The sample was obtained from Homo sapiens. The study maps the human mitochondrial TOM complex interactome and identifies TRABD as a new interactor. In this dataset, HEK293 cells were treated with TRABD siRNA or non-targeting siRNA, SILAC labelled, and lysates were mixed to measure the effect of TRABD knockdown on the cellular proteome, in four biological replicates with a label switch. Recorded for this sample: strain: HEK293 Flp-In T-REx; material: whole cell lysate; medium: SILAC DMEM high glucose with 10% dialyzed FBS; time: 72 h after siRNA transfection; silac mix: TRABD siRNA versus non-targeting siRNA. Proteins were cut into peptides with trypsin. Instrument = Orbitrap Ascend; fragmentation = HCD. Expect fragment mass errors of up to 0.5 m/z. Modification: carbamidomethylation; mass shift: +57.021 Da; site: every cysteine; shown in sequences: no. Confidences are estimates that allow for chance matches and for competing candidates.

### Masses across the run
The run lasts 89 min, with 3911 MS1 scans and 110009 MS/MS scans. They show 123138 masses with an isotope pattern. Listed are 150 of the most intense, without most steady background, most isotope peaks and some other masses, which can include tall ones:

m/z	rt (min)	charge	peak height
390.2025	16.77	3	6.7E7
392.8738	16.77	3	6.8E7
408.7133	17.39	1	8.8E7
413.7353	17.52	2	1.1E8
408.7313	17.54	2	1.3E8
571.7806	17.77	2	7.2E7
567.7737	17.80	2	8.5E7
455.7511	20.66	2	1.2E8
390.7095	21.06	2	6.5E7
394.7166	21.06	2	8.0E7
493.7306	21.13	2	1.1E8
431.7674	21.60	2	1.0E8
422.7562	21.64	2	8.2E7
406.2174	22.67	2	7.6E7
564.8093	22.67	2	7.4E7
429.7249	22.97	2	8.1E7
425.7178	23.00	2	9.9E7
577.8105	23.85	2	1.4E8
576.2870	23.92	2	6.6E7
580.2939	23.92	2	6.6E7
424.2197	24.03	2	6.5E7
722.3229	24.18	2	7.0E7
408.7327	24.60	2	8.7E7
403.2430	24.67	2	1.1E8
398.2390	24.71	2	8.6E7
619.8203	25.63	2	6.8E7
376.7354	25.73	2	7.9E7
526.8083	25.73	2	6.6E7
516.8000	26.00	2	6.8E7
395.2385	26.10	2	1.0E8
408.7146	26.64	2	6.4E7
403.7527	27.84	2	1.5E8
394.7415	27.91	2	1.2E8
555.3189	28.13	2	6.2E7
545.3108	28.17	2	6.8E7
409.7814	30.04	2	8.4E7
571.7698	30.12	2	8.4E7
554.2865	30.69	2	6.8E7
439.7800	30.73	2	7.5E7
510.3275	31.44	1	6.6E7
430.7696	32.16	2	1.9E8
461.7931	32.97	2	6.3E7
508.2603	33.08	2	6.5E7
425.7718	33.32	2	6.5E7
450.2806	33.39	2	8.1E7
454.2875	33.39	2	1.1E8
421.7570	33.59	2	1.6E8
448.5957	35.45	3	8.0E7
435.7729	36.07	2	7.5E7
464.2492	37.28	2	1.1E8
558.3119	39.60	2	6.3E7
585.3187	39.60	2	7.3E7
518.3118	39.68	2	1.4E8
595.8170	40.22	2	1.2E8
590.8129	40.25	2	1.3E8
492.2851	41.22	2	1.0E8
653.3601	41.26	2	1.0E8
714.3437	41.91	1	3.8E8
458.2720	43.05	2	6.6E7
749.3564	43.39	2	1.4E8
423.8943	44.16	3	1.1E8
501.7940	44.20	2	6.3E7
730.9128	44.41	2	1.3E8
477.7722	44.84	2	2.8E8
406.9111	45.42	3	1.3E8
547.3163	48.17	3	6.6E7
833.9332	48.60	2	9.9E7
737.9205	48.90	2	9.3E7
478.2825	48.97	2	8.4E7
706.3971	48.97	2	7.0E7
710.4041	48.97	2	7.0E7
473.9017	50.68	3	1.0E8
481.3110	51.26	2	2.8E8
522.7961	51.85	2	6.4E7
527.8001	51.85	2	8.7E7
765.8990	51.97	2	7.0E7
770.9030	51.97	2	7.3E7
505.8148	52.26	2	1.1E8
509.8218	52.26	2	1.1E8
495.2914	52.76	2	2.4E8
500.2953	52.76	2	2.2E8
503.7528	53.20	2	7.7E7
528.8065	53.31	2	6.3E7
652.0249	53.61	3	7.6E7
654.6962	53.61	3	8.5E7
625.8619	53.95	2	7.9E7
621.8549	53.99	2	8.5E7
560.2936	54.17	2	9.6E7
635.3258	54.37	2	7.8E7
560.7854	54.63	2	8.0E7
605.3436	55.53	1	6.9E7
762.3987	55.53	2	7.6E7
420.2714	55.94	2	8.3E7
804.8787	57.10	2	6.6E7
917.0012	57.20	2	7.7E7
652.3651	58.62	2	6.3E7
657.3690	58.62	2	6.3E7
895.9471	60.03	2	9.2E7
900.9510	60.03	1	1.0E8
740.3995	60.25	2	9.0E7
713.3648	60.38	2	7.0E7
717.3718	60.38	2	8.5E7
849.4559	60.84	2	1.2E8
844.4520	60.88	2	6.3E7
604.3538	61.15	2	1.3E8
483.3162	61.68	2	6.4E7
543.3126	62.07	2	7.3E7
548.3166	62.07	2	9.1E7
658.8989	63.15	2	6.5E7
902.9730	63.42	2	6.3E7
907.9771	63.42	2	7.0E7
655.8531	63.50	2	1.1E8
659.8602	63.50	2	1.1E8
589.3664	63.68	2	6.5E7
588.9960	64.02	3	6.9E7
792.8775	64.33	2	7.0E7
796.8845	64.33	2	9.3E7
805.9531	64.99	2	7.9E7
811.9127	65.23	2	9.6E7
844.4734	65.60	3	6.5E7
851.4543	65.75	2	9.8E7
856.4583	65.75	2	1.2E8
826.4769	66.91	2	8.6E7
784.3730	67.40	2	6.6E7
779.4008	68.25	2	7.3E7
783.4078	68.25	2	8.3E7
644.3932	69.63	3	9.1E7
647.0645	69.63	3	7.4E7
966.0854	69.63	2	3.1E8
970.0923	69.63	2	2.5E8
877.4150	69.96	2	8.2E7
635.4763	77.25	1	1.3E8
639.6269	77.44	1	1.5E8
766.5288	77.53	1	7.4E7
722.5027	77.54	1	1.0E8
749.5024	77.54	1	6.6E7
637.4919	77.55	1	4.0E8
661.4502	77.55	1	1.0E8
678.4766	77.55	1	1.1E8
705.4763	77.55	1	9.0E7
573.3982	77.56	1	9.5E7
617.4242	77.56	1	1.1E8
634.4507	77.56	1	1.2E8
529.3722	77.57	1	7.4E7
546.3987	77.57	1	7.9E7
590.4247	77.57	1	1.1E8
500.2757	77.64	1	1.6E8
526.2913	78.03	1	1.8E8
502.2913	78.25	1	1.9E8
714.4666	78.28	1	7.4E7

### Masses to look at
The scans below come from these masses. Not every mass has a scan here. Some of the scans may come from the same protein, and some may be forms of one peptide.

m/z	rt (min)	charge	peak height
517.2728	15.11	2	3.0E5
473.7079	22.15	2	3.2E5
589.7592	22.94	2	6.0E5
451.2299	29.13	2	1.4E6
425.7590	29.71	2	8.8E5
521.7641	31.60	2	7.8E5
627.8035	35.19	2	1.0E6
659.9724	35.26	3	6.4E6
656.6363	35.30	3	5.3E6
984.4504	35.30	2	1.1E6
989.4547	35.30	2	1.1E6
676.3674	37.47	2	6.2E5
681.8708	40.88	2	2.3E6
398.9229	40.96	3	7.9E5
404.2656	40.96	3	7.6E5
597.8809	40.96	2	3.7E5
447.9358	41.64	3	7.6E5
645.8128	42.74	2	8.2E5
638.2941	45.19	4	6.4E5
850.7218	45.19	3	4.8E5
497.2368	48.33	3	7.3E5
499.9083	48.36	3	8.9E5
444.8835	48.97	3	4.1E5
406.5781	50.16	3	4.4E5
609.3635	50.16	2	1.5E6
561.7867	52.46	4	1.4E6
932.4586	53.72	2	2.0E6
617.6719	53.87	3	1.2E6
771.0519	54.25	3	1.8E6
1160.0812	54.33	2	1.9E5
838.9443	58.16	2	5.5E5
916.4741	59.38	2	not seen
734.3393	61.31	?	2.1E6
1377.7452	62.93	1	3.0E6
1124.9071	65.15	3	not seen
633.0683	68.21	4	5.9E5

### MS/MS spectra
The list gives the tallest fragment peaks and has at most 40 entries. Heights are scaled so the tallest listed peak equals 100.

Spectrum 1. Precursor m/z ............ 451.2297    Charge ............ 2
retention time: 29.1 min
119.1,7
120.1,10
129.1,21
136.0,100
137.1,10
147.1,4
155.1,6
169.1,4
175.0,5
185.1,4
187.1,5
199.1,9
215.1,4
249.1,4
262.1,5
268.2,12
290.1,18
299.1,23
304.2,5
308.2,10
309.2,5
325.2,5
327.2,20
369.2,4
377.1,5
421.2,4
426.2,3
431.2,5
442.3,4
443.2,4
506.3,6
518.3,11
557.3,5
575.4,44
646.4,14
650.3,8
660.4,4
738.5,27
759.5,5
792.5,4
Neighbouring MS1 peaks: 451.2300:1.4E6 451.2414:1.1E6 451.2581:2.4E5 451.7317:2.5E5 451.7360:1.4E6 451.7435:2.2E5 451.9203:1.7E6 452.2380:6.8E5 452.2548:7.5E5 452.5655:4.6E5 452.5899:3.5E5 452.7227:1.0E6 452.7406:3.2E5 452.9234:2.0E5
Peptide: YYGSYLK[Label:13C(6)15N(2)]
Estimated confidence: 0.99
Also possible: nothing close
Source protein: Serine/threonine-protein kinase 26 (STK26, Q9P289) (or a close relative)
Peaks accounted for:
155.1 → y1
268.2 → y2
299.1 → a2
327.2 → b2
431.2 → y3
442.3 → p-H2O++
518.3 → y4
557.3 → y5-H2O
575.4 → y5
738.5 → y6

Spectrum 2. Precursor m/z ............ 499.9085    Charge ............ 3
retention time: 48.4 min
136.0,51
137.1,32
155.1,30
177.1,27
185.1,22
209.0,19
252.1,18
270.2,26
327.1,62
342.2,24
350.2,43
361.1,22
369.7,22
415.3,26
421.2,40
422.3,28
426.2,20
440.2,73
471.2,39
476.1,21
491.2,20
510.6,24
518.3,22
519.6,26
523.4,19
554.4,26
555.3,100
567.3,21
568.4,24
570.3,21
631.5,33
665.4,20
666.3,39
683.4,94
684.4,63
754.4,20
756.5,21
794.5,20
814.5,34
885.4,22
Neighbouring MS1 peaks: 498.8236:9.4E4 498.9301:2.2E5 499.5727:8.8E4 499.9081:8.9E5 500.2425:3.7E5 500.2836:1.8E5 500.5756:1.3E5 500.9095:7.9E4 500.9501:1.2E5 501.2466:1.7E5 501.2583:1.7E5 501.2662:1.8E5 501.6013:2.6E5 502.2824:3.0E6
Peptide: IVHAFDMEDLGDK[Label:13C(6)15N(2)]
Estimated confidence: 0.99
Also possible: nothing close
Source protein: CDGSH iron-sulfur domain-containing protein 1 (CISD1, Q9NZ45)
Peaks accounted for:
155.1 → y1
185.1 → a2
252.1 → y2-H2O
270.2 → y2
327.1 → y3
342.2 → b6++
350.2 → b3
421.2 → b4
440.2 → y4
555.3 → y5
568.4 → b5
665.4 → b6-H2O
683.4 → b6
814.5 → b7

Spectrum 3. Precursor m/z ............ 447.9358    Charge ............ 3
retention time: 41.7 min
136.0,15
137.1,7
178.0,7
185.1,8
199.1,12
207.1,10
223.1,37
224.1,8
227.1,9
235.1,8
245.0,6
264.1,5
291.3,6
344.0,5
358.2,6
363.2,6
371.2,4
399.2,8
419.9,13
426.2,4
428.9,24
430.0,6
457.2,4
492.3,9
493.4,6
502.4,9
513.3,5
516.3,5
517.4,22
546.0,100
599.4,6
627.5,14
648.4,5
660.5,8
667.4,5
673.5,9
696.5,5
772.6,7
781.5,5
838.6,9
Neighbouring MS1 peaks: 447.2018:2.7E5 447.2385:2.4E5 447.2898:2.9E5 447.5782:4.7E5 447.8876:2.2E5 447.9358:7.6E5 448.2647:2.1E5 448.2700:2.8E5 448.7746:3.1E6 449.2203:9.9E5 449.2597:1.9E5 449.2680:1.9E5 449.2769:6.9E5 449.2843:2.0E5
Peptide: ILEDVVGVPEK[Label:13C(6)15N(2)]K[Label:13C(6)15N(2)]
Estimated confidence: 0.99
Also possible: nothing close
Source protein: Targeting protein for Xklp2 (TPX2, Q9ULW0)
Peaks accounted for:
199.1 → a2
227.1 → b2
291.3 → y2
517.4 → y4
599.4 → y5-NH3
673.5 → y6
772.6 → y7

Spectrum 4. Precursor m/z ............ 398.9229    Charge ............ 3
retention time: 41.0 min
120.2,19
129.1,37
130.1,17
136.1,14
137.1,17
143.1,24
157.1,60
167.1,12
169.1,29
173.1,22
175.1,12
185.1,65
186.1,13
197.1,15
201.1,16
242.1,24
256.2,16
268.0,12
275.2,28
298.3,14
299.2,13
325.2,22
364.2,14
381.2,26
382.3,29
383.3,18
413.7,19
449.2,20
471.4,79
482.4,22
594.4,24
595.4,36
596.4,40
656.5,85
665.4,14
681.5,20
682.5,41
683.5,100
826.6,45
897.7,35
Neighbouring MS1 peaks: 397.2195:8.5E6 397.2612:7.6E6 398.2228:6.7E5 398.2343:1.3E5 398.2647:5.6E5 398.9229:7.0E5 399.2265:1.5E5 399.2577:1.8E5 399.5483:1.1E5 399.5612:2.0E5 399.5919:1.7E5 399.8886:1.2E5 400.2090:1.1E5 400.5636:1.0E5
Peptide: LALAGIGQPVKK
Estimated confidence: 0.99
Also possible: nothing close
Source protein: Targeting protein for Xklp2 (TPX2, Q9ULW0)
Peaks accounted for:
129.1 → y1-H2O
157.1 → a2
167.1 → b2-H2O
185.1 → b2
275.2 → y2
298.3 → b3
413.7 → y8++
449.2 → y9++
471.4 → y4
596.4 → b7
656.5 → y6
826.6 → y8
897.7 → y9

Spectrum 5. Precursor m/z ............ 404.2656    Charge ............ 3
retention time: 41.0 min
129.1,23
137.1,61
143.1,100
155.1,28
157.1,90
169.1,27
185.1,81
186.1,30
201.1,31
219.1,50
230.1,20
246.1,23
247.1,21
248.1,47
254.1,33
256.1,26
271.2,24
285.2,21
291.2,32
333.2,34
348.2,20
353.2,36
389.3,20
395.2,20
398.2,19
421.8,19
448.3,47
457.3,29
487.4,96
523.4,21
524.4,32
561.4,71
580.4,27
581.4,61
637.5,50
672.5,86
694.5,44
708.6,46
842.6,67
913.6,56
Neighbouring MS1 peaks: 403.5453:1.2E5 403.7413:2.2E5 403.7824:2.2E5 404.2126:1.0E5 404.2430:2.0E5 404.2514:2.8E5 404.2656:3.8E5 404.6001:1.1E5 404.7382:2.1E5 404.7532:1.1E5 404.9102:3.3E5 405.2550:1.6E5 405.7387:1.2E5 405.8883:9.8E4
Relative to scan 4, the neutral mass is about 16.03 Da heavier. Shared peaks include that scan's b2. Moved by the same mass, divided by the ion's charge: that scan's y2 to 291.2, y4 to 487.4, y6 to 672.5, y8 to 842.6, y8++ to 421.8.
Peptide: LALAGIGQPVK[Label:13C(6)15N(2)]K[Label:13C(6)15N(2)]
Estimated confidence: 0.99
Also possible: nothing close
Source protein: Targeting protein for Xklp2 (TPX2, Q9ULW0)
Peaks accounted for:
137.1 → y1-H2O
155.1 → y1
157.1 → a2
185.1 → b2
291.2 → y2
421.8 → y8++
457.3 → y9++
487.4 → y4
672.5 → y6
842.6 → y8
913.6 → y9

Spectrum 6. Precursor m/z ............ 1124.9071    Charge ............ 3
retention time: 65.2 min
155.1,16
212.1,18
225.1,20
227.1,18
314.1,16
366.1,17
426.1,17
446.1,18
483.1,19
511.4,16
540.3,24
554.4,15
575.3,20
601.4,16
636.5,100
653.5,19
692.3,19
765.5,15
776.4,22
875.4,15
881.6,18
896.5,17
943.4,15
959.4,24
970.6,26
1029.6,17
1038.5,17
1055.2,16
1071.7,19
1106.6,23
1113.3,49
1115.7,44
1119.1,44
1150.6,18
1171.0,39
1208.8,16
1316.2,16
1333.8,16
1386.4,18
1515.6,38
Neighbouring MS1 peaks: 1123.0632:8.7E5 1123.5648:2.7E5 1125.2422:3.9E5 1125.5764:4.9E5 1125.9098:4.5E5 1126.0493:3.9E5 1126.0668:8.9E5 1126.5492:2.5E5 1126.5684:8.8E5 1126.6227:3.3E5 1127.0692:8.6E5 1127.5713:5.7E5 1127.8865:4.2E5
Peptide: QTIGNSCGTIGLIHAVANNQDK[Label:13C(6)15N(2)]LGFEDGSVLK[Label:13C(6)15N(2)]
Estimated confidence: 0.90
Also possible: nothing close
Source protein: Ubiquitin carboxyl-terminal hydrolase isozyme L1 (UCHL1, P09936)
Peaks accounted for:
155.1 → y1
212.1 → b2-H2O
314.1 → y6++
511.4 → y5
601.4 → b6
959.4 → y9
1029.6 → y19++
1119.1 → p-H2O+++
1171.0 → y22++
1208.8 → y11
1515.6 → y29++

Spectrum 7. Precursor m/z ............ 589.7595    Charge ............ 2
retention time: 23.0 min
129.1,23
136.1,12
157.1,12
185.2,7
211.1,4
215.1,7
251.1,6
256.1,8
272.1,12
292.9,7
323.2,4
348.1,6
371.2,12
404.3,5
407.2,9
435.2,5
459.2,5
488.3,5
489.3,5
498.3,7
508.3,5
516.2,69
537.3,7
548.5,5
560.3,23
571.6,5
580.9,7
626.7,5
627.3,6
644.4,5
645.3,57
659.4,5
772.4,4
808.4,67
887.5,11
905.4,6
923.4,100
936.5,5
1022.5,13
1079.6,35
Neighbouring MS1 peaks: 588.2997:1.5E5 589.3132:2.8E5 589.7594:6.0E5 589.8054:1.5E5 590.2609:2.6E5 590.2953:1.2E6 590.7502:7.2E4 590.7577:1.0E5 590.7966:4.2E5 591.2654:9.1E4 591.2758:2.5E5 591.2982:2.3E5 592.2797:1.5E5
Peptide: VGVDYEGGGCR[Label:13C(6)15N(4)]
Estimated confidence: 0.99
Also possible: nothing close
Source protein: Procollagen-lysine,2-oxoglutarate 5-dioxygenase 1 (PLOD1, Q02809)
Peaks accounted for:
129.1 → a2
136.1 → immonium Y
157.1 → b2
185.2 → y1
256.1 → b3
323.2 → y6++
371.2 → b4
459.2 → y4
498.3 → y5-H2O
516.2 → y5
580.9 → p-H2O++
627.3 → y6-H2O
645.3 → y6
808.4 → y7
905.4 → y8-H2O
923.4 → y8
1022.5 → y9
1079.6 → y10

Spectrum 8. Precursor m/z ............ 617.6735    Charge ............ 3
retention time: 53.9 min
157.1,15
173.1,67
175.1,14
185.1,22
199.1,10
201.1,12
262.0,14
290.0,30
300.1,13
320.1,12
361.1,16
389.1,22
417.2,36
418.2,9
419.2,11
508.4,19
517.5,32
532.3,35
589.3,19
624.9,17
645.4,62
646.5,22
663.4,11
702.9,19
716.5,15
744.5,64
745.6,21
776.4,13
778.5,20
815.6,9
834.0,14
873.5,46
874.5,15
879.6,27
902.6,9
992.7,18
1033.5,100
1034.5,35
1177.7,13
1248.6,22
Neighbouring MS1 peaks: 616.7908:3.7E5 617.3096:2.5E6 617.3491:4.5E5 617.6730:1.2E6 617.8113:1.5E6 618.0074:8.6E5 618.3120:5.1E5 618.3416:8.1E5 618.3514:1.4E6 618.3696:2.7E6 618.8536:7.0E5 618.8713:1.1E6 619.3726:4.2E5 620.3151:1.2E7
Peptide: LADFGVAGQLTDTQIK[Label:13C(6)15N(2)]R[Label:13C(6)15N(4)]
Estimated confidence: 0.99
Also possible: nothing close
Source protein: Serine/threonine-protein kinase 26 (STK26, Q9P289) (or a close relative)
Peaks accounted for:
157.1 → a2
185.1 → y1 or b2
300.1 → b3
417.2 → y11+++
419.2 → a4
589.3 → y10++
624.9 → y11++
645.4 → b13++
663.4 → y5
702.9 → y13++
776.4 → y14++
778.5 → y6
834.0 → y15++ or b16++
879.6 → y7
992.7 → y8
1177.7 → y10
1248.6 → y11

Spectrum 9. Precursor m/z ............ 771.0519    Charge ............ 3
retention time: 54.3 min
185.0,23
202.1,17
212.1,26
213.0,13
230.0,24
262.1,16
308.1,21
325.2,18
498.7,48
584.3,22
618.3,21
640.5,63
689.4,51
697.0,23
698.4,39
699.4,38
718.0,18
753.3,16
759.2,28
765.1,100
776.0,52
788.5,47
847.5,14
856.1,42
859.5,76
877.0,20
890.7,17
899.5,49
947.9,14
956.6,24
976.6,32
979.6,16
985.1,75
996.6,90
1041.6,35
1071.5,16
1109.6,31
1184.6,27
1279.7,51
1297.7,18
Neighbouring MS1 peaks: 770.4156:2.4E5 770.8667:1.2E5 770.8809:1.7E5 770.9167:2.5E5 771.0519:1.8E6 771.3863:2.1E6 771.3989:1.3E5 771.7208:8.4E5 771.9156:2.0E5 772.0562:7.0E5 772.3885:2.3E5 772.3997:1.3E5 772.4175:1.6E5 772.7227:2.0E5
Peptide: QTIGNSCGTIGLIHAVANNQDK
Estimated confidence: 0.99
Also possible: nothing close
Source protein: Ubiquitin carboxyl-terminal hydrolase isozyme L1 (UCHL1, P09936)
Peaks accounted for:
212.1 → b2-H2O
230.0 → b2
262.1 → y2
325.2 → b3-H2O
498.7 → y14+++ or y9++
584.3 → b6-NH3
618.3 → y5
640.5 → y12++
689.4 → y6
697.0 → y13++
718.0 → b14-H2O++
753.3 → b15-H2O++
765.1 → p-H2O+++
776.0 → y15++
788.5 → y7
847.5 → b17++
856.1 → y16++
859.5 → y8
890.7 → y17-H2O++
899.5 → y17++
956.6 → y18++
979.6 → y9-NH3
985.1 → y19++
996.6 → y9
1041.6 → y20++
1071.5 → b11-H2O
1109.6 → y10
1184.6 → b12-H2O
1279.7 → y12
1297.7 → b13-H2O

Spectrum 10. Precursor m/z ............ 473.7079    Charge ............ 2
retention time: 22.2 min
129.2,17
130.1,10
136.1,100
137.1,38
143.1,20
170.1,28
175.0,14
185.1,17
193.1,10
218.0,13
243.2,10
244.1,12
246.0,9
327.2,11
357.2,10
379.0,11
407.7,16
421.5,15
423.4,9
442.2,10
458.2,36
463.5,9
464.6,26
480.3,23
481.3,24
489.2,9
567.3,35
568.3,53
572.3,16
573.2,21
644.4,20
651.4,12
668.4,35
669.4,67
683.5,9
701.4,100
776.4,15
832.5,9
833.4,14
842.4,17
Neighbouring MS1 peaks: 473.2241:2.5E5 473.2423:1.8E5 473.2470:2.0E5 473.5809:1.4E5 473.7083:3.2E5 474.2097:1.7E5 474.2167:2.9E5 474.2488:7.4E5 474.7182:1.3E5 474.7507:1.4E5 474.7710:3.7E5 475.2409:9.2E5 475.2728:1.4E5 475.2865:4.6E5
Peptide: NMGADLCR[Label:13C(6)15N(4)]
Estimated confidence: 0.99
Also possible: nothing close
Source protein: Procollagen-lysine,2-oxoglutarate 5-dioxygenase 1 (PLOD1, Q02809)
Peaks accounted for:
185.1 → y1
218.0 → a2
246.0 → b2
327.2 → y2-H2O
458.2 → y3
464.6 → p-H2O++
489.2 → b5
573.2 → y4
644.4 → y5
701.4 → y6
832.5 → y7

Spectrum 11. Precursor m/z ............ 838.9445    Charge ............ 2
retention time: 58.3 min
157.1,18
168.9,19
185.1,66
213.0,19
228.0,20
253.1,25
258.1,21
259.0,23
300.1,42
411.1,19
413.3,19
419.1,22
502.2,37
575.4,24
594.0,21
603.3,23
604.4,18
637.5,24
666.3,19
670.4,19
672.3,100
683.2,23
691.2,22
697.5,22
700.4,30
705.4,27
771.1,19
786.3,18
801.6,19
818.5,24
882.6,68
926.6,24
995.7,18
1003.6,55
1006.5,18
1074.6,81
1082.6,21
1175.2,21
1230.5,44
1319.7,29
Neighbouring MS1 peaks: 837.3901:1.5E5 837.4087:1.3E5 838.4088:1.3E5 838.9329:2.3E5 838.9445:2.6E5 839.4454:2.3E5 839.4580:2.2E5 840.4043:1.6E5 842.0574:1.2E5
Against scan 8, this peptide measures about 174.12 Da lighter. Shared peaks include scan 8's b3. Shifted by that mass, divided by the ion's charge: scan 8's y7 to 705.4 (y6 here), y8 to 818.5 (y7 here), y10 to 1003.6 (y9 here), y10++ to 502.2 (y9++ here), y11 to 1074.6 (y10 here).
Peptide: LADFGVAGQLTDTQIK
Estimated confidence: 0.99
Also possible: nothing close
Source protein: Serine/threonine-protein kinase 26 (STK26, Q9P289) (or a close relative)
Peaks accounted for:
157.1 → a2
185.1 → b2
300.1 → b3
502.2 → y9++
575.4 → a6
603.3 → b6
705.4 → y6
818.5 → y7
1003.6 → y9
1074.6 → y10
1230.5 → y12

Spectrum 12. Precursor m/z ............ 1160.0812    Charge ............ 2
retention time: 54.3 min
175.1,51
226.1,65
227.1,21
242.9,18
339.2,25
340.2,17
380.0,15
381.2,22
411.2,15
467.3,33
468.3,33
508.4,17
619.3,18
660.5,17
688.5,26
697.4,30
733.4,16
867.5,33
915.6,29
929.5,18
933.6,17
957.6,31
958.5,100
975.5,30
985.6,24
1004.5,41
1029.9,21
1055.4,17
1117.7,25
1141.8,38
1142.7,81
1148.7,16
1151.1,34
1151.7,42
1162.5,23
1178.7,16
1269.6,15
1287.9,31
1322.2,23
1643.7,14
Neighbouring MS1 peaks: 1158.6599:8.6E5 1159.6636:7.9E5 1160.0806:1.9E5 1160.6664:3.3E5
Relative to scan 9, the neutral mass is about 8.01 Da heavier. Shifted by that mass: that scan's y6 to 697.4, y8 to 867.5, y9 to 1004.5, y10 to 1117.7, y12 to 1287.9.
Peptide: QTIGNSCGTIGLIHAVANNQDK[Label:13C(6)15N(2)]
Estimated confidence: 0.60
Also possible: nothing close
Source protein: Ubiquitin carboxyl-terminal hydrolase isozyme L1 (UCHL1, P09936), if the peptide is right
Peaks accounted for:
381.2 → y3-NH3
697.4 → y6
733.4 → a7
867.5 → y8
1004.5 → y9
1117.7 → y10
1151.1 → p-H2O++
1287.9 → y12

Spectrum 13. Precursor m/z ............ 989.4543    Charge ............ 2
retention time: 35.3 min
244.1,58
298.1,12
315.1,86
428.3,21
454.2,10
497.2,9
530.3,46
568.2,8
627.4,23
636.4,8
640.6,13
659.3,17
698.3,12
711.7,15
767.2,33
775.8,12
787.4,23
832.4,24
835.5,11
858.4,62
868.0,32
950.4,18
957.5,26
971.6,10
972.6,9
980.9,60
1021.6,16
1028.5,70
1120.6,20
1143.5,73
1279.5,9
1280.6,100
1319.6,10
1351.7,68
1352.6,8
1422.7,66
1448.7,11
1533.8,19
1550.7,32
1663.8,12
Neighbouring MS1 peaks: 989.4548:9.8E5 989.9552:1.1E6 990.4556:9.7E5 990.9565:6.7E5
Peptide: NEAIQAAHDAVAQEGQCR[Label:13C(6)15N(4)]
Estimated confidence: 0.99
Also possible: nothing close
Source protein: Ubiquitin carboxyl-terminal hydrolase isozyme L1 (UCHL1, P09936)
Peaks accounted for:
244.1 → b2
298.1 → b3-NH3
315.1 → b3
428.3 → b4
530.3 → y4
627.4 → b6
659.3 → y5
698.3 → b7
711.7 → y13++
775.8 → y14++
787.4 → y6
832.4 → y15++
835.5 → b8
858.4 → y7
868.0 → y16++
950.4 → b9
957.5 → y8
980.9 → p-H2O++
1021.6 → b10
1028.5 → y9
1120.6 → b11
1143.5 → y10
1280.6 → y11
1319.6 → b13
1351.7 → y12
1352.6 → y12 isotope
1422.7 → y13
1448.7 → b14
1533.8 → y14-NH3
1550.7 → y14
1663.8 → y15

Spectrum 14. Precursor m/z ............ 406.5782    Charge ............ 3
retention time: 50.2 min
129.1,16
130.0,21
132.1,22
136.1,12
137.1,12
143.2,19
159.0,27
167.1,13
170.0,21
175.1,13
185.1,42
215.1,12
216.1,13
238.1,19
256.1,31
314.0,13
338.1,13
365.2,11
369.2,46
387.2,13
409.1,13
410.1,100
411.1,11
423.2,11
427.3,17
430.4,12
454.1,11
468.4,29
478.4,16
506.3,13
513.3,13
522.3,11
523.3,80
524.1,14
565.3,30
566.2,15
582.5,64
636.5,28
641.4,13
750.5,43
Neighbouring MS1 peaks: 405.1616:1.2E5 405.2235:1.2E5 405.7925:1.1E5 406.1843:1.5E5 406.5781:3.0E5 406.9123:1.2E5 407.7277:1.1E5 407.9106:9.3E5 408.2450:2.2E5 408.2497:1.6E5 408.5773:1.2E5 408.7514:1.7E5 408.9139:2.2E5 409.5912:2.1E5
Peptide: R[Label:13C(6)15N(4)]QDLLNVLAR[Label:13C(6)15N(4)]
Estimated confidence: 0.99
Also possible: nothing close
Source protein: PAT complex subunit CCDC47 (CCDC47, Q96A33)
Peaks accounted for:
167.1 → y1-H2O
185.1 → y1
238.1 → y2-H2O
256.1 → y2
369.2 → y3
410.1 → b3
411.1 → b3 isotope
468.4 → y4
506.3 → b4-NH3
523.3 → b4
524.1 → b4 isotope
582.5 → y5
636.5 → b5
750.5 → b6

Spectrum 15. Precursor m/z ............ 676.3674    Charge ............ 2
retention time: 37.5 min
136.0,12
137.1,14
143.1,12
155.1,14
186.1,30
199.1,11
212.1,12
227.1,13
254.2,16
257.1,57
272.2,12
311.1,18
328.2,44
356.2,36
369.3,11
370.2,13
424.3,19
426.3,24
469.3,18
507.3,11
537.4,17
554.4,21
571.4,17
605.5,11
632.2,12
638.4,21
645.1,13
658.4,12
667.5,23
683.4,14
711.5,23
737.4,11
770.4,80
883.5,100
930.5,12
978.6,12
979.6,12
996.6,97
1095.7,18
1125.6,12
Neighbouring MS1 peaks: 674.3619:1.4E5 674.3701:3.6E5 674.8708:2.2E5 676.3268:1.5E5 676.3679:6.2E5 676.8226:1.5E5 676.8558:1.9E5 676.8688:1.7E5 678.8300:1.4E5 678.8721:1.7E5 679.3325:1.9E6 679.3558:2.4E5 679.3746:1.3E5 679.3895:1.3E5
Peptide: AANVLLSEQGDVK[Label:13C(6)15N(2)]
Estimated confidence: 0.99
Also possible: nothing close
Source protein: Serine/threonine-protein kinase 26 (STK26, Q9P289) (or a close relative)
Peaks accounted for:
137.1 → y1-H2O
143.1 → b2
155.1 → y1
254.2 → y2
257.1 → b3
328.2 → a4
356.2 → b4
369.3 → y3
426.3 → y4
469.3 → b5
537.4 → y5-NH3
554.4 → y5
605.5 → y11++
667.5 → p-H2O++
683.4 → y6
770.4 → y7
883.5 → y8
978.6 → y9-H2O
979.6 → y9-NH3
996.6 → y9
1095.7 → y10

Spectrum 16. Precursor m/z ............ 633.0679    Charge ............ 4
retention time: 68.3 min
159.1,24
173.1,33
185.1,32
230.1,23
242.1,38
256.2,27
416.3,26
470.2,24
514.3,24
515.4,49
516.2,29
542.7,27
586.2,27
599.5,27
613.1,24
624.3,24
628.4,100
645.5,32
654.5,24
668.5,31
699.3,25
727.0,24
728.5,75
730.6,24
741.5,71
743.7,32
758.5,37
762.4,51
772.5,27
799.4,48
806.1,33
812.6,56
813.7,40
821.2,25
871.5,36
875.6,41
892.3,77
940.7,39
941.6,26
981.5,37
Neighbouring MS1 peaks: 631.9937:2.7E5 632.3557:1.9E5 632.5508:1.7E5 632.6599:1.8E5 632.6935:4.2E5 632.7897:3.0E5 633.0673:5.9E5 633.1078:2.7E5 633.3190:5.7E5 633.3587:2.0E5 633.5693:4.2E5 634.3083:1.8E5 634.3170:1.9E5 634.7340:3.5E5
Peptide: VNFHFILFNNVDGHLYELDGR[Label:13C(6)15N(4)]
Estimated confidence: 0.99
Also possible: nothing close
Source protein: Ubiquitin carboxyl-terminal hydrolase isozyme L1 (UCHL1, P09936)
Peaks accounted for:
185.1 → y1
242.1 → y2
470.2 → y4
599.5 → y5
624.3 → b10++
645.5 → b5
699.3 → y12++
758.5 → b6
762.4 → y6
821.2 → y14-H2O++
871.5 → b7
875.6 → y7

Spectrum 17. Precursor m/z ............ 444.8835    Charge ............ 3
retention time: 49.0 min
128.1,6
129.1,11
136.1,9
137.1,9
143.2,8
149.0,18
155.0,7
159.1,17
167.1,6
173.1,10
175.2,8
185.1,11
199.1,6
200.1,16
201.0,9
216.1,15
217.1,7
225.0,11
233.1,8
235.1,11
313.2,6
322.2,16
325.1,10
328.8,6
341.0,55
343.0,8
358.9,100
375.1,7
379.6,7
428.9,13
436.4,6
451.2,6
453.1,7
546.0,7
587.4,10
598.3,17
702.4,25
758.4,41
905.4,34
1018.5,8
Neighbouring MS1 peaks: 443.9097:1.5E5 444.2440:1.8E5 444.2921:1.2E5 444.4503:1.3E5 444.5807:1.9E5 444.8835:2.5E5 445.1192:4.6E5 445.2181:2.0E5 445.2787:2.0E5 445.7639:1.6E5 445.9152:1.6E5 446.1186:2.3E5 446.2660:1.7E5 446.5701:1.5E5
Peptide: VTNLFCFEHR[Label:13C(6)15N(4)]
Estimated confidence: 0.99
Also possible: nothing close
Source protein: Zinc finger protein-like 1 (ZFPL1, O95159)
Peaks accounted for:
167.1 → y1-H2O
173.1 → a2
185.1 → y1
322.2 → y2
358.9 → b6-H2O++
379.6 → y5++
451.2 → y3
453.1 → y6++
598.3 → y4
758.4 → y5
905.4 → y6
1018.5 → y7

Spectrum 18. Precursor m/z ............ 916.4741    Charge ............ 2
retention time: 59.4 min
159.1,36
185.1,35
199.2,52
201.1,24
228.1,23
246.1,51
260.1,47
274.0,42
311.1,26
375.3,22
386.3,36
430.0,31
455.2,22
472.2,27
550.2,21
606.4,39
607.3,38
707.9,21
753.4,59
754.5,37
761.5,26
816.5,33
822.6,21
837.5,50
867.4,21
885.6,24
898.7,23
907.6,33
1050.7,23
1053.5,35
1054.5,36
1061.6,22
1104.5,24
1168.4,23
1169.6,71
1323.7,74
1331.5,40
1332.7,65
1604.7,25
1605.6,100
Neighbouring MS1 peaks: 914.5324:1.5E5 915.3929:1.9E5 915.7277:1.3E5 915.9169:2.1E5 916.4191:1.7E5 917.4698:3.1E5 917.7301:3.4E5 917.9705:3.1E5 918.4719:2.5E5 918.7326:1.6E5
Peptide: unknown

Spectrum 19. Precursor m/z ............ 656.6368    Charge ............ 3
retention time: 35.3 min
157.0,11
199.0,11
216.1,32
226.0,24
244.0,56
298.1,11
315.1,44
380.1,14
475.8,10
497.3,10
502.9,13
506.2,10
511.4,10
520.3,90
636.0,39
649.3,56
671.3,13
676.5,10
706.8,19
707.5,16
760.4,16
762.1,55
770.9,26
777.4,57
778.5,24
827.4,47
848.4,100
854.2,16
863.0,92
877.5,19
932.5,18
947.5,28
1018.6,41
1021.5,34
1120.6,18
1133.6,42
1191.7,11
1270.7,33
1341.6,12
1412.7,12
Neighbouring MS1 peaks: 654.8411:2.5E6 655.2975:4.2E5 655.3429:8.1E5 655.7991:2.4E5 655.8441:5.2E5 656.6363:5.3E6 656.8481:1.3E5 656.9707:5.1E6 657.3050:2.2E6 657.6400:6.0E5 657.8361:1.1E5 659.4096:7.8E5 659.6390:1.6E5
Compared with scan 13, this peptide measures about 10.01 Da lighter. Shared peaks include that scan's b2, b3, b10 and b11. Moved by the same mass: that scan's y4 to 520.3, y5 to 649.3, y6 to 777.4, y7 to 848.4, y8 to 947.5.
Peptide: NEAIQAAHDAVAQEGQCR
Estimated confidence: 0.99
Also possible: nothing close
Source protein: Ubiquitin carboxyl-terminal hydrolase isozyme L1 (UCHL1, P09936)
Peaks accounted for:
216.1 → a2
244.0 → b2
298.1 → b3-NH3
315.1 → b3
475.8 → b9++
511.4 → b10++
520.3 → y4
636.0 → y11++
649.3 → y5
671.3 → y12++
706.8 → y13++
760.4 → y6-NH3
770.9 → y14++
777.4 → y6
778.5 → y6 isotope
827.4 → y15++
848.4 → y7
854.2 → y16-H2O++
863.0 → y16++
932.5 → b9-H2O
947.5 → y8
1018.6 → y9
1021.5 → b10
1120.6 → b11
1133.6 → y10
1191.7 → b12
1270.7 → y11
1341.6 → y12
1412.7 → y13

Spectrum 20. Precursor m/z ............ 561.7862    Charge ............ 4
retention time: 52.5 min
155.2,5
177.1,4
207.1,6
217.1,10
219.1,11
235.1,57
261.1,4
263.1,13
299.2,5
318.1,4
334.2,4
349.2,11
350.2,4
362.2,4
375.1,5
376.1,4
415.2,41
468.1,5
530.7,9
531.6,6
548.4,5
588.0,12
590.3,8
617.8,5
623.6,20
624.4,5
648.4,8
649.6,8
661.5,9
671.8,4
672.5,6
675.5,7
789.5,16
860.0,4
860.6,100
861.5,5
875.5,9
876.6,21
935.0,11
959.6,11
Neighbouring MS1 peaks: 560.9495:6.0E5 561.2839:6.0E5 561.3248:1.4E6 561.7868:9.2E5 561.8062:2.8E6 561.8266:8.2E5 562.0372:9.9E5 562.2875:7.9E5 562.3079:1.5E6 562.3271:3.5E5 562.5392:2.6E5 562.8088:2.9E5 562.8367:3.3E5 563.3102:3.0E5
Peptide: MPFPVNHGASSEDTLLK[Label:13C(6)15N(2)]DAAK[Label:13C(6)15N(2)]
Estimated confidence: 0.70
Also possible: nothing close
Source protein: Ubiquitin carboxyl-terminal hydrolase isozyme L1 (UCHL1, P09936), if the peptide is right
Peaks accounted for:
155.2 → y1
548.4 → y5
661.5 → y6
875.5 → y8
935.0 → y18++

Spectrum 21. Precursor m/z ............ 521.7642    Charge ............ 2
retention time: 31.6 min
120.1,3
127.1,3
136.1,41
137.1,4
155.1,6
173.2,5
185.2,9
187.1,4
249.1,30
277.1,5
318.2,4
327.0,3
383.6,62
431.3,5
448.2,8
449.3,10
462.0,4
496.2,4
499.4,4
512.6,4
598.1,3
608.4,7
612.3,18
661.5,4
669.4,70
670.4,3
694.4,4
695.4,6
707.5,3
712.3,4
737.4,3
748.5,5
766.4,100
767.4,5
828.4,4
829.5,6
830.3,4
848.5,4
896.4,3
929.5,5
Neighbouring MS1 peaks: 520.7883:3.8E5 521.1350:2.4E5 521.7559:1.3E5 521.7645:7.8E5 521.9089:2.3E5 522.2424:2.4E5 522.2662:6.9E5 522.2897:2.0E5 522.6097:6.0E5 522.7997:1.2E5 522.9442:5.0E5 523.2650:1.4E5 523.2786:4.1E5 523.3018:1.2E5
Peptide: LYPGYYTR[Label:13C(6)15N(4)]
Estimated confidence: 0.99
Also possible: nothing close
Source protein: Procollagen-lysine,2-oxoglutarate 5-dioxygenase 1 (PLOD1, Q02809)
Peaks accounted for:
136.1 → immonium Y
185.2 → y1
249.1 → a2
277.1 → b2
383.6 → y6++
449.3 → y3
612.3 → y4
669.4 → y5
670.4 → y5 isotope
766.4 → y6
767.4 → y6 isotope
929.5 → y7

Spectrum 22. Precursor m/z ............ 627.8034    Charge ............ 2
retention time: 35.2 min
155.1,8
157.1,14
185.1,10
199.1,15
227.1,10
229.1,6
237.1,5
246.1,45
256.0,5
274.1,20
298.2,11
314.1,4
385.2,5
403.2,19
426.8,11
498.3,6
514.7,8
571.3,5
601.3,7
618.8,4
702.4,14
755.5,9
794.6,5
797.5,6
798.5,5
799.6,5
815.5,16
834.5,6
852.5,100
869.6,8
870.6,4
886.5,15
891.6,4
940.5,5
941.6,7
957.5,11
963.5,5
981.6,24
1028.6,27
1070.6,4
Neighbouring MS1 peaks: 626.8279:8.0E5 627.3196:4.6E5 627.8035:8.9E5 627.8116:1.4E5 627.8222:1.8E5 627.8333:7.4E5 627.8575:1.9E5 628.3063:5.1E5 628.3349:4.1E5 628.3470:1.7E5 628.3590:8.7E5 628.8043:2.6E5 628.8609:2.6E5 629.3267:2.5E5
Peptide: CLEPEGAAELR[Label:13C(6)15N(4)]
Estimated confidence: 0.99
Also possible: nothing close
Source protein: Aminopeptidase B (RNPEP, Q9H4A4)
Peaks accounted for:
185.1 → y1
246.1 → a2
256.0 → b2-H2O
274.1 → b2
298.2 → y2
385.2 → b3-H2O
403.2 → b3
426.8 → y8++
498.3 → y4
601.3 → a5
618.8 → p-H2O++
755.5 → y7
834.5 → y8-H2O
852.5 → y8
957.5 → b9
963.5 → y9-H2O
981.6 → y9
1070.6 → b10

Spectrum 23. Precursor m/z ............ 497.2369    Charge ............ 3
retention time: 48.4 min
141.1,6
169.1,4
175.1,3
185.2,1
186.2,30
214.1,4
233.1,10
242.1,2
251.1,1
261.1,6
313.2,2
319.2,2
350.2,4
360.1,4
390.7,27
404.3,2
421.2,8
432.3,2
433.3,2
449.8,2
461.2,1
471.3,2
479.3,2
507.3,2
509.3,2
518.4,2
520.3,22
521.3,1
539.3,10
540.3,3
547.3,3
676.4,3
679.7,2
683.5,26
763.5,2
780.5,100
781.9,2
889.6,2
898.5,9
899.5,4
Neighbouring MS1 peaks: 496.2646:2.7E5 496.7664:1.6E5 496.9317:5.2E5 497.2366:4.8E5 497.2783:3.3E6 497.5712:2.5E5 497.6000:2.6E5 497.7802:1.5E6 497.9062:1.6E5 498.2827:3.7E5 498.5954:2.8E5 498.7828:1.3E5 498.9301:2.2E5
Against scan 2, the neutral mass is about 8.01 Da lighter. Recurring here: scan 2's b3, b4 and b6. Moved by the same mass: that scan's y3 to 319.2, y4 to 432.3, y5 to 547.3.
Peptide: IVHAFDMEDLGDK
Estimated confidence: 0.99
Also possible: nothing close
Source protein: CDGSH iron-sulfur domain-containing protein 1 (CISD1, Q9NZ45)
Peaks accounted for:
319.2 → y3
350.2 → b3
421.2 → b4
432.3 → y4
547.3 → y5
676.4 → y6
683.5 → b6

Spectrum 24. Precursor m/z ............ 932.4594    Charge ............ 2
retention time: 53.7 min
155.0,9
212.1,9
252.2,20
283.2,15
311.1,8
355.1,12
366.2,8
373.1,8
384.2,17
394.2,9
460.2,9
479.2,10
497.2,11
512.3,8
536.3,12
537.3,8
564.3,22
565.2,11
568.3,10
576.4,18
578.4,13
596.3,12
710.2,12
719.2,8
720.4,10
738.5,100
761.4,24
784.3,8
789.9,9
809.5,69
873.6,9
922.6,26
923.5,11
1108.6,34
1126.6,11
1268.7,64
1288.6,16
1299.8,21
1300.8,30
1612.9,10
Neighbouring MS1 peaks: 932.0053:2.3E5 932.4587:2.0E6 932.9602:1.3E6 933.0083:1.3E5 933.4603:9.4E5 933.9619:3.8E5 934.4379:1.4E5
Peptide: VGEGPGVCWLAPEQTAGK[Label:13C(6)15N(2)]
Estimated confidence: 0.99
Also possible: nothing close
Source protein: Aminopeptidase B (RNPEP, Q9H4A4)
Peaks accounted for:
212.1 → y2
283.2 → y3
366.2 → y4-H2O
384.2 → y4
479.2 → b6-H2O
497.2 → b6
512.3 → y5
568.3 → a7
578.4 → b7-H2O
596.3 → b7
720.4 → y7-H2O
738.5 → y7
761.4 → y14++
789.9 → y15++
809.5 → y8
922.6 → y9
1108.6 → y10
1126.6 → b11
1268.7 → y11

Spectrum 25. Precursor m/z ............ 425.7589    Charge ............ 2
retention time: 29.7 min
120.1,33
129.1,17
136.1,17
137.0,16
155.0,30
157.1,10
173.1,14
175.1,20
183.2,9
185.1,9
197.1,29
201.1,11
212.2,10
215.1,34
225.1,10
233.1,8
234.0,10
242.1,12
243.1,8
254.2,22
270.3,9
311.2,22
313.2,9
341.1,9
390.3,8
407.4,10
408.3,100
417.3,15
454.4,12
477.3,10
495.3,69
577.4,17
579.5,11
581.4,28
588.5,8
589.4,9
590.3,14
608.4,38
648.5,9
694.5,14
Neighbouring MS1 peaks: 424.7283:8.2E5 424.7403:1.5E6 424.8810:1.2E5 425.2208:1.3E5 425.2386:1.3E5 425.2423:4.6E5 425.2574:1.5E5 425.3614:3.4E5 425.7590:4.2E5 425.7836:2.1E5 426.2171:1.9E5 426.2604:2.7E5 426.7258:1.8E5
Peptide: ELLSPGVK[Label:13C(6)15N(2)]
Estimated confidence: 0.99
Also possible: nothing close
Source protein: Ubiquitin carboxyl-terminal hydrolase 10 (USP10, Q14694)
Peaks accounted for:
155.0 → y1
215.1 → a2
225.1 → b2-H2O
243.1 → b2
254.2 → y2
311.2 → y3
390.3 → y4-H2O
408.3 → y4
477.3 → y5-H2O
495.3 → y5
590.3 → y6-H2O
608.4 → y6

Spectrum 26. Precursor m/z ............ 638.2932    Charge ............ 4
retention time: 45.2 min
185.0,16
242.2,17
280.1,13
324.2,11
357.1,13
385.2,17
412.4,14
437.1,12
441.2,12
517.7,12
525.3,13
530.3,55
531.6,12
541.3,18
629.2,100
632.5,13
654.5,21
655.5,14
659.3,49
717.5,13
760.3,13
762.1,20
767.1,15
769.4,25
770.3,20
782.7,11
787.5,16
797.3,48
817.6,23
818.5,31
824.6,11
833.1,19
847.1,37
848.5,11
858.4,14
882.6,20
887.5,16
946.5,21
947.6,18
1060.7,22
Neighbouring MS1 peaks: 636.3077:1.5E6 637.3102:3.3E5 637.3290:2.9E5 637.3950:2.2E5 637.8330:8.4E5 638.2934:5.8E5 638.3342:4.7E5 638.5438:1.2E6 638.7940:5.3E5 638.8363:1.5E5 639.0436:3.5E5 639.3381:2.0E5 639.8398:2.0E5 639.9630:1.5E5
Relative to scan 13, this peptide measures about 572.25 Da heavier. The peaks in common include that scan's y4, y5, y6 and y7. Moved by the same mass: scan 13's b3 to 887.5 (b7 here).
Peptide: CFEK[Label:13C(6)15N(2)]NEAIQAAHDAVAQEGQCR[Label:13C(6)15N(4)]
Estimated confidence: 0.90
Also possible: nothing close
Source protein: Ubiquitin carboxyl-terminal hydrolase isozyme L1 (UCHL1, P09936)
Peaks accounted for:
280.1 → a2
437.1 → b3
517.7 → y14+++
530.3 → y4
659.3 → y5
762.1 → b13++
767.1 → y14-H2O++
769.4 → y6-H2O
787.5 → y6
797.3 → b14++
847.1 → b15++
858.4 → y7
882.6 → b16++
887.5 → b7
946.5 → b17++

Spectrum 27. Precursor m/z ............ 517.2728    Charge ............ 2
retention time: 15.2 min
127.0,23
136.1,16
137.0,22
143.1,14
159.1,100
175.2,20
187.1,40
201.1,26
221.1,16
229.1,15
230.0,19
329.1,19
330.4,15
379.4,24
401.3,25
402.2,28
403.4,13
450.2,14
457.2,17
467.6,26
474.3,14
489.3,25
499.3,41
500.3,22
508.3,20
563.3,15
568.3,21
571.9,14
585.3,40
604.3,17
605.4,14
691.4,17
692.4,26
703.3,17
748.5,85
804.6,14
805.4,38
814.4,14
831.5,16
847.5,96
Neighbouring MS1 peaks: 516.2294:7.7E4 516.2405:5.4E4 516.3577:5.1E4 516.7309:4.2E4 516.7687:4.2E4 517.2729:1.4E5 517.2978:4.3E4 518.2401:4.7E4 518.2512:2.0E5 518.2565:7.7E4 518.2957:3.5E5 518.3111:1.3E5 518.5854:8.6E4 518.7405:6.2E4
Peptide: SVVYQQSSK[Label:13C(6)15N(2)]
Estimated confidence: 0.99
Also possible: nothing close
Source protein: Ubiquitin carboxyl-terminal hydrolase 10 (USP10, Q14694)
Peaks accounted for:
136.1 → immonium Y
159.1 → a2
187.1 → b2
229.1 → y4++
329.1 → y3
457.2 → y4
508.3 → p-H2O++
568.3 → y5-NH3
585.3 → y5
748.5 → y6
847.5 → y7

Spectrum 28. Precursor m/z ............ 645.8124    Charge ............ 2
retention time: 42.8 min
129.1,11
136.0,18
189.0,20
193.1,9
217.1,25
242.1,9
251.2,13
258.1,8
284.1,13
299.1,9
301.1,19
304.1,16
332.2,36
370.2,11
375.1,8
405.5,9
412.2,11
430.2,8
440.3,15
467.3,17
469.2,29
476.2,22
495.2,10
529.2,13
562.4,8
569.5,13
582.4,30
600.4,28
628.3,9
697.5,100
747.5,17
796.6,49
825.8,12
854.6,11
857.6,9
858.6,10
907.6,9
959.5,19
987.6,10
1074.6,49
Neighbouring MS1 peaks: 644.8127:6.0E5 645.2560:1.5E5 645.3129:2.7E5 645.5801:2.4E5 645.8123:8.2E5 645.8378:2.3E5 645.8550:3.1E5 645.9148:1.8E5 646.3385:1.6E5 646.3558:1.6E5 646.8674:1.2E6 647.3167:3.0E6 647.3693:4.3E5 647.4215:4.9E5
Peptide: SEDYVDIVQGR[Label:13C(6)15N(4)]
Estimated confidence: 0.99
Also possible: nothing close
Source protein: Procollagen-lysine,2-oxoglutarate 5-dioxygenase 1 (PLOD1, Q02809)
Peaks accounted for:
136.0 → immonium Y
189.0 → a2
217.1 → b2
242.1 → y2
304.1 → a3
332.2 → b3
370.2 → y3
467.3 → a4
469.2 → y4
495.2 → b4
582.4 → y5
697.5 → y6
796.6 → y7
959.5 → y8
1074.6 → y9

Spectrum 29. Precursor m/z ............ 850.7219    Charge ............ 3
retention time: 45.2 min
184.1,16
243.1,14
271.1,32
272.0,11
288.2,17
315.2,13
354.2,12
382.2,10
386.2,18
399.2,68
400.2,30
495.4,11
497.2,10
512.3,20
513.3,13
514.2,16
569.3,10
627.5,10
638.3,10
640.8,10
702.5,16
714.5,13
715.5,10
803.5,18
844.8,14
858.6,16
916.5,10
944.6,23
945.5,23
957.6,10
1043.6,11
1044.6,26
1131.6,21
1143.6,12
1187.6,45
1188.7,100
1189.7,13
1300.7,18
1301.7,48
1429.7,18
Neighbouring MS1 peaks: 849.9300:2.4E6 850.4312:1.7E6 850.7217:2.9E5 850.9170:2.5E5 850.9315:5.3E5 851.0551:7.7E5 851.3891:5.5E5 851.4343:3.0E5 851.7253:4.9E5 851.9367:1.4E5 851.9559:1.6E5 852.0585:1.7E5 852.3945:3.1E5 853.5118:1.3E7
Peptide: CFEK[Label:13C(6)15N(2)]NEAIQAAHDAVAQEGQCR[Label:13C(6)15N(4)]
Estimated confidence: 0.40
Also possible: nothing close
Source protein: Ubiquitin carboxyl-terminal hydrolase isozyme L1 (UCHL1, P09936), if the peptide is right
Peaks accounted for:
512.3 → y4-H2O
640.8 → y11++
844.8 → p-H2O+++
858.6 → y7
957.6 → y8
1143.6 → y10

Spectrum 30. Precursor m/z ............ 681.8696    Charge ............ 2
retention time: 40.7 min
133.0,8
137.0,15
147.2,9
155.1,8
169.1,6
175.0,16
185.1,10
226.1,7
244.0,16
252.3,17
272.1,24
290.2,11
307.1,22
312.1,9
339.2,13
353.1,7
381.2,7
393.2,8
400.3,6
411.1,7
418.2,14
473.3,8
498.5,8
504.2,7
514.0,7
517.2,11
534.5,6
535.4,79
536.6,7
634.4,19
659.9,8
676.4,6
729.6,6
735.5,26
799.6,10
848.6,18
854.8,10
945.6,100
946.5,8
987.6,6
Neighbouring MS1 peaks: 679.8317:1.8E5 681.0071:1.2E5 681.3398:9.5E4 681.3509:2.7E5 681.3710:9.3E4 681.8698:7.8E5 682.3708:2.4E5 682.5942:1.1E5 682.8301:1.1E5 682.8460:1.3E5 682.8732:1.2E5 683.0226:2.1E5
Peptide: SSDQPLTVPVSPK[Label:13C(6)15N(2)]
Estimated confidence: 0.99
Also possible: nothing close
Source protein: Targeting protein for Xklp2 (TPX2, Q9ULW0)
Peaks accounted for:
147.2 → a2
155.1 → y1
175.0 → b2
252.3 → y2
272.1 → b3-H2O
290.2 → b3
339.2 → y3
400.3 → b4-H2O
418.2 → b4
473.3 → y9++
535.4 → y5
634.4 → y6
735.5 → y7
848.6 → y8
945.6 → y9
946.5 → y9 isotope

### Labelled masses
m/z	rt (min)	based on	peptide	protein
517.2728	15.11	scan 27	SVVYQQSSK[Label:13C(6)15N(2)]	USP10
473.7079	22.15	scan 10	NMGADLCR[Label:13C(6)15N(4)]	PLOD1
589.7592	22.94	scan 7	VGVDYEGGGCR[Label:13C(6)15N(4)]	PLOD1
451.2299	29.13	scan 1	YYGSYLK[Label:13C(6)15N(2)]	STK26 (or a close relative)
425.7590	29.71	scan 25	ELLSPGVK[Label:13C(6)15N(2)]	USP10
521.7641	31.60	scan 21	LYPGYYTR[Label:13C(6)15N(4)]	PLOD1
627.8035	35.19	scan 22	CLEPEGAAELR[Label:13C(6)15N(4)]	RNPEP
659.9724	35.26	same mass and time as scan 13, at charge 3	NEAIQAAHDAVAQEGQCR[Label:13C(6)15N(4)]	UCHL1
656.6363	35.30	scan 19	NEAIQAAHDAVAQEGQCR	UCHL1
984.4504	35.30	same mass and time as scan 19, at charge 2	NEAIQAAHDAVAQEGQCR	UCHL1
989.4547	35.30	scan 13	NEAIQAAHDAVAQEGQCR[Label:13C(6)15N(4)]	UCHL1
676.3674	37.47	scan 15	AANVLLSEQGDVK[Label:13C(6)15N(2)]	STK26 (or a close relative)
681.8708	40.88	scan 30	SSDQPLTVPVSPK[Label:13C(6)15N(2)]	TPX2
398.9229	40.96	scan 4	LALAGIGQPVKK	TPX2
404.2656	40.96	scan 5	LALAGIGQPVK[Label:13C(6)15N(2)]K[Label:13C(6)15N(2)]	TPX2
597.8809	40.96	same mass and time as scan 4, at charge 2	LALAGIGQPVKK	TPX2
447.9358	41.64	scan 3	ILEDVVGVPEK[Label:13C(6)15N(2)]K[Label:13C(6)15N(2)]	TPX2
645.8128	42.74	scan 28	SEDYVDIVQGR[Label:13C(6)15N(4)]	PLOD1
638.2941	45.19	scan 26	CFEK[Label:13C(6)15N(2)]NEAIQAAHDAVAQEGQCR[Label:13C(6)15N(4)]	UCHL1
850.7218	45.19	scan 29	CFEK[Label:13C(6)15N(2)]NEAIQAAHDAVAQEGQCR[Label:13C(6)15N(4)] (only a guess)	UCHL1, if the peptide is right
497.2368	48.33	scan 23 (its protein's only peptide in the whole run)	IVHAFDMEDLGDK	CISD1 (rests on one peptide)
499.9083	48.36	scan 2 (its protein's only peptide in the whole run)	IVHAFDMEDLGDK[Label:13C(6)15N(2)]	CISD1 (rests on one peptide)
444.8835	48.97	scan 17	VTNLFCFEHR[Label:13C(6)15N(4)]	ZFPL1
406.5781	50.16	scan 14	R[Label:13C(6)15N(4)]QDLLNVLAR[Label:13C(6)15N(4)]	CCDC47
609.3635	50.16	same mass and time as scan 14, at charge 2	R[Label:13C(6)15N(4)]QDLLNVLAR[Label:13C(6)15N(4)]	CCDC47
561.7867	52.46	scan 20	MPFPVNHGASSEDTLLK[Label:13C(6)15N(2)]DAAK[Label:13C(6)15N(2)] (uncertain)	UCHL1, if the peptide is right
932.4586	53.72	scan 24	VGEGPGVCWLAPEQTAGK[Label:13C(6)15N(2)]	RNPEP
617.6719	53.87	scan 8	LADFGVAGQLTDTQIK[Label:13C(6)15N(2)]R[Label:13C(6)15N(4)]	STK26 (or a close relative)
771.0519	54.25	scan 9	QTIGNSCGTIGLIHAVANNQDK	UCHL1
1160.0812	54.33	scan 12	QTIGNSCGTIGLIHAVANNQDK[Label:13C(6)15N(2)] (uncertain)	UCHL1, if the peptide is right
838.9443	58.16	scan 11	LADFGVAGQLTDTQIK	STK26 (or a close relative)
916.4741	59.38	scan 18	unassigned	-
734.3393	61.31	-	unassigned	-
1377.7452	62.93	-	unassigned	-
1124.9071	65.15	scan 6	QTIGNSCGTIGLIHAVANNQDK[Label:13C(6)15N(2)]LGFEDGSVLK[Label:13C(6)15N(2)]	UCHL1
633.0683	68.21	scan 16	VNFHFILFNNVDGHLYELDGR[Label:13C(6)15N(4)]	UCHL1

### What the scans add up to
- Scans 1, 8, 11 and 15: 4 peptides of Serine/threonine-protein kinase 26 (STK26, Q9P289). These scans cover residues 85-91 and 147-176 of its 416 residues. Each could also come from a close relative.
- Scans 3, 4, 5 and 30: 3 peptides of Targeting protein for Xklp2 (TPX2, Q9ULW0). These scans cover residues 238-249, 466-477 and 728-740 of its 747 residues.
- Scans 6, 9, 13, 16, 19 and 26: 5 peptides of Ubiquitin carboxyl-terminal hydrolase isozyme L1 (UCHL1, P09936). These scans cover residues 84-115, 132-153 and 158-178 of its 223 residues. Scans 12, 20 and 29 may belong here too.
- Scans 7, 10, 21 and 28: 4 peptides of Procollagen-lysine,2-oxoglutarate 5-dioxygenase 1 (PLOD1, Q02809). These scans cover residues 363-370, 431-441, 627-634 and 671-681 of its 727 residues.
- Scans 22 and 24: 2 peptides of Aminopeptidase B (RNPEP, Q9H4A4). These scans cover residues 69-79 and 144-161 of its 650 residues.
- Scans 25 and 27: 2 peptides of Ubiquitin carboxyl-terminal hydrolase 10 (USP10, Q14694). These scans cover residues 612-620 and 715-722 of its 798 residues.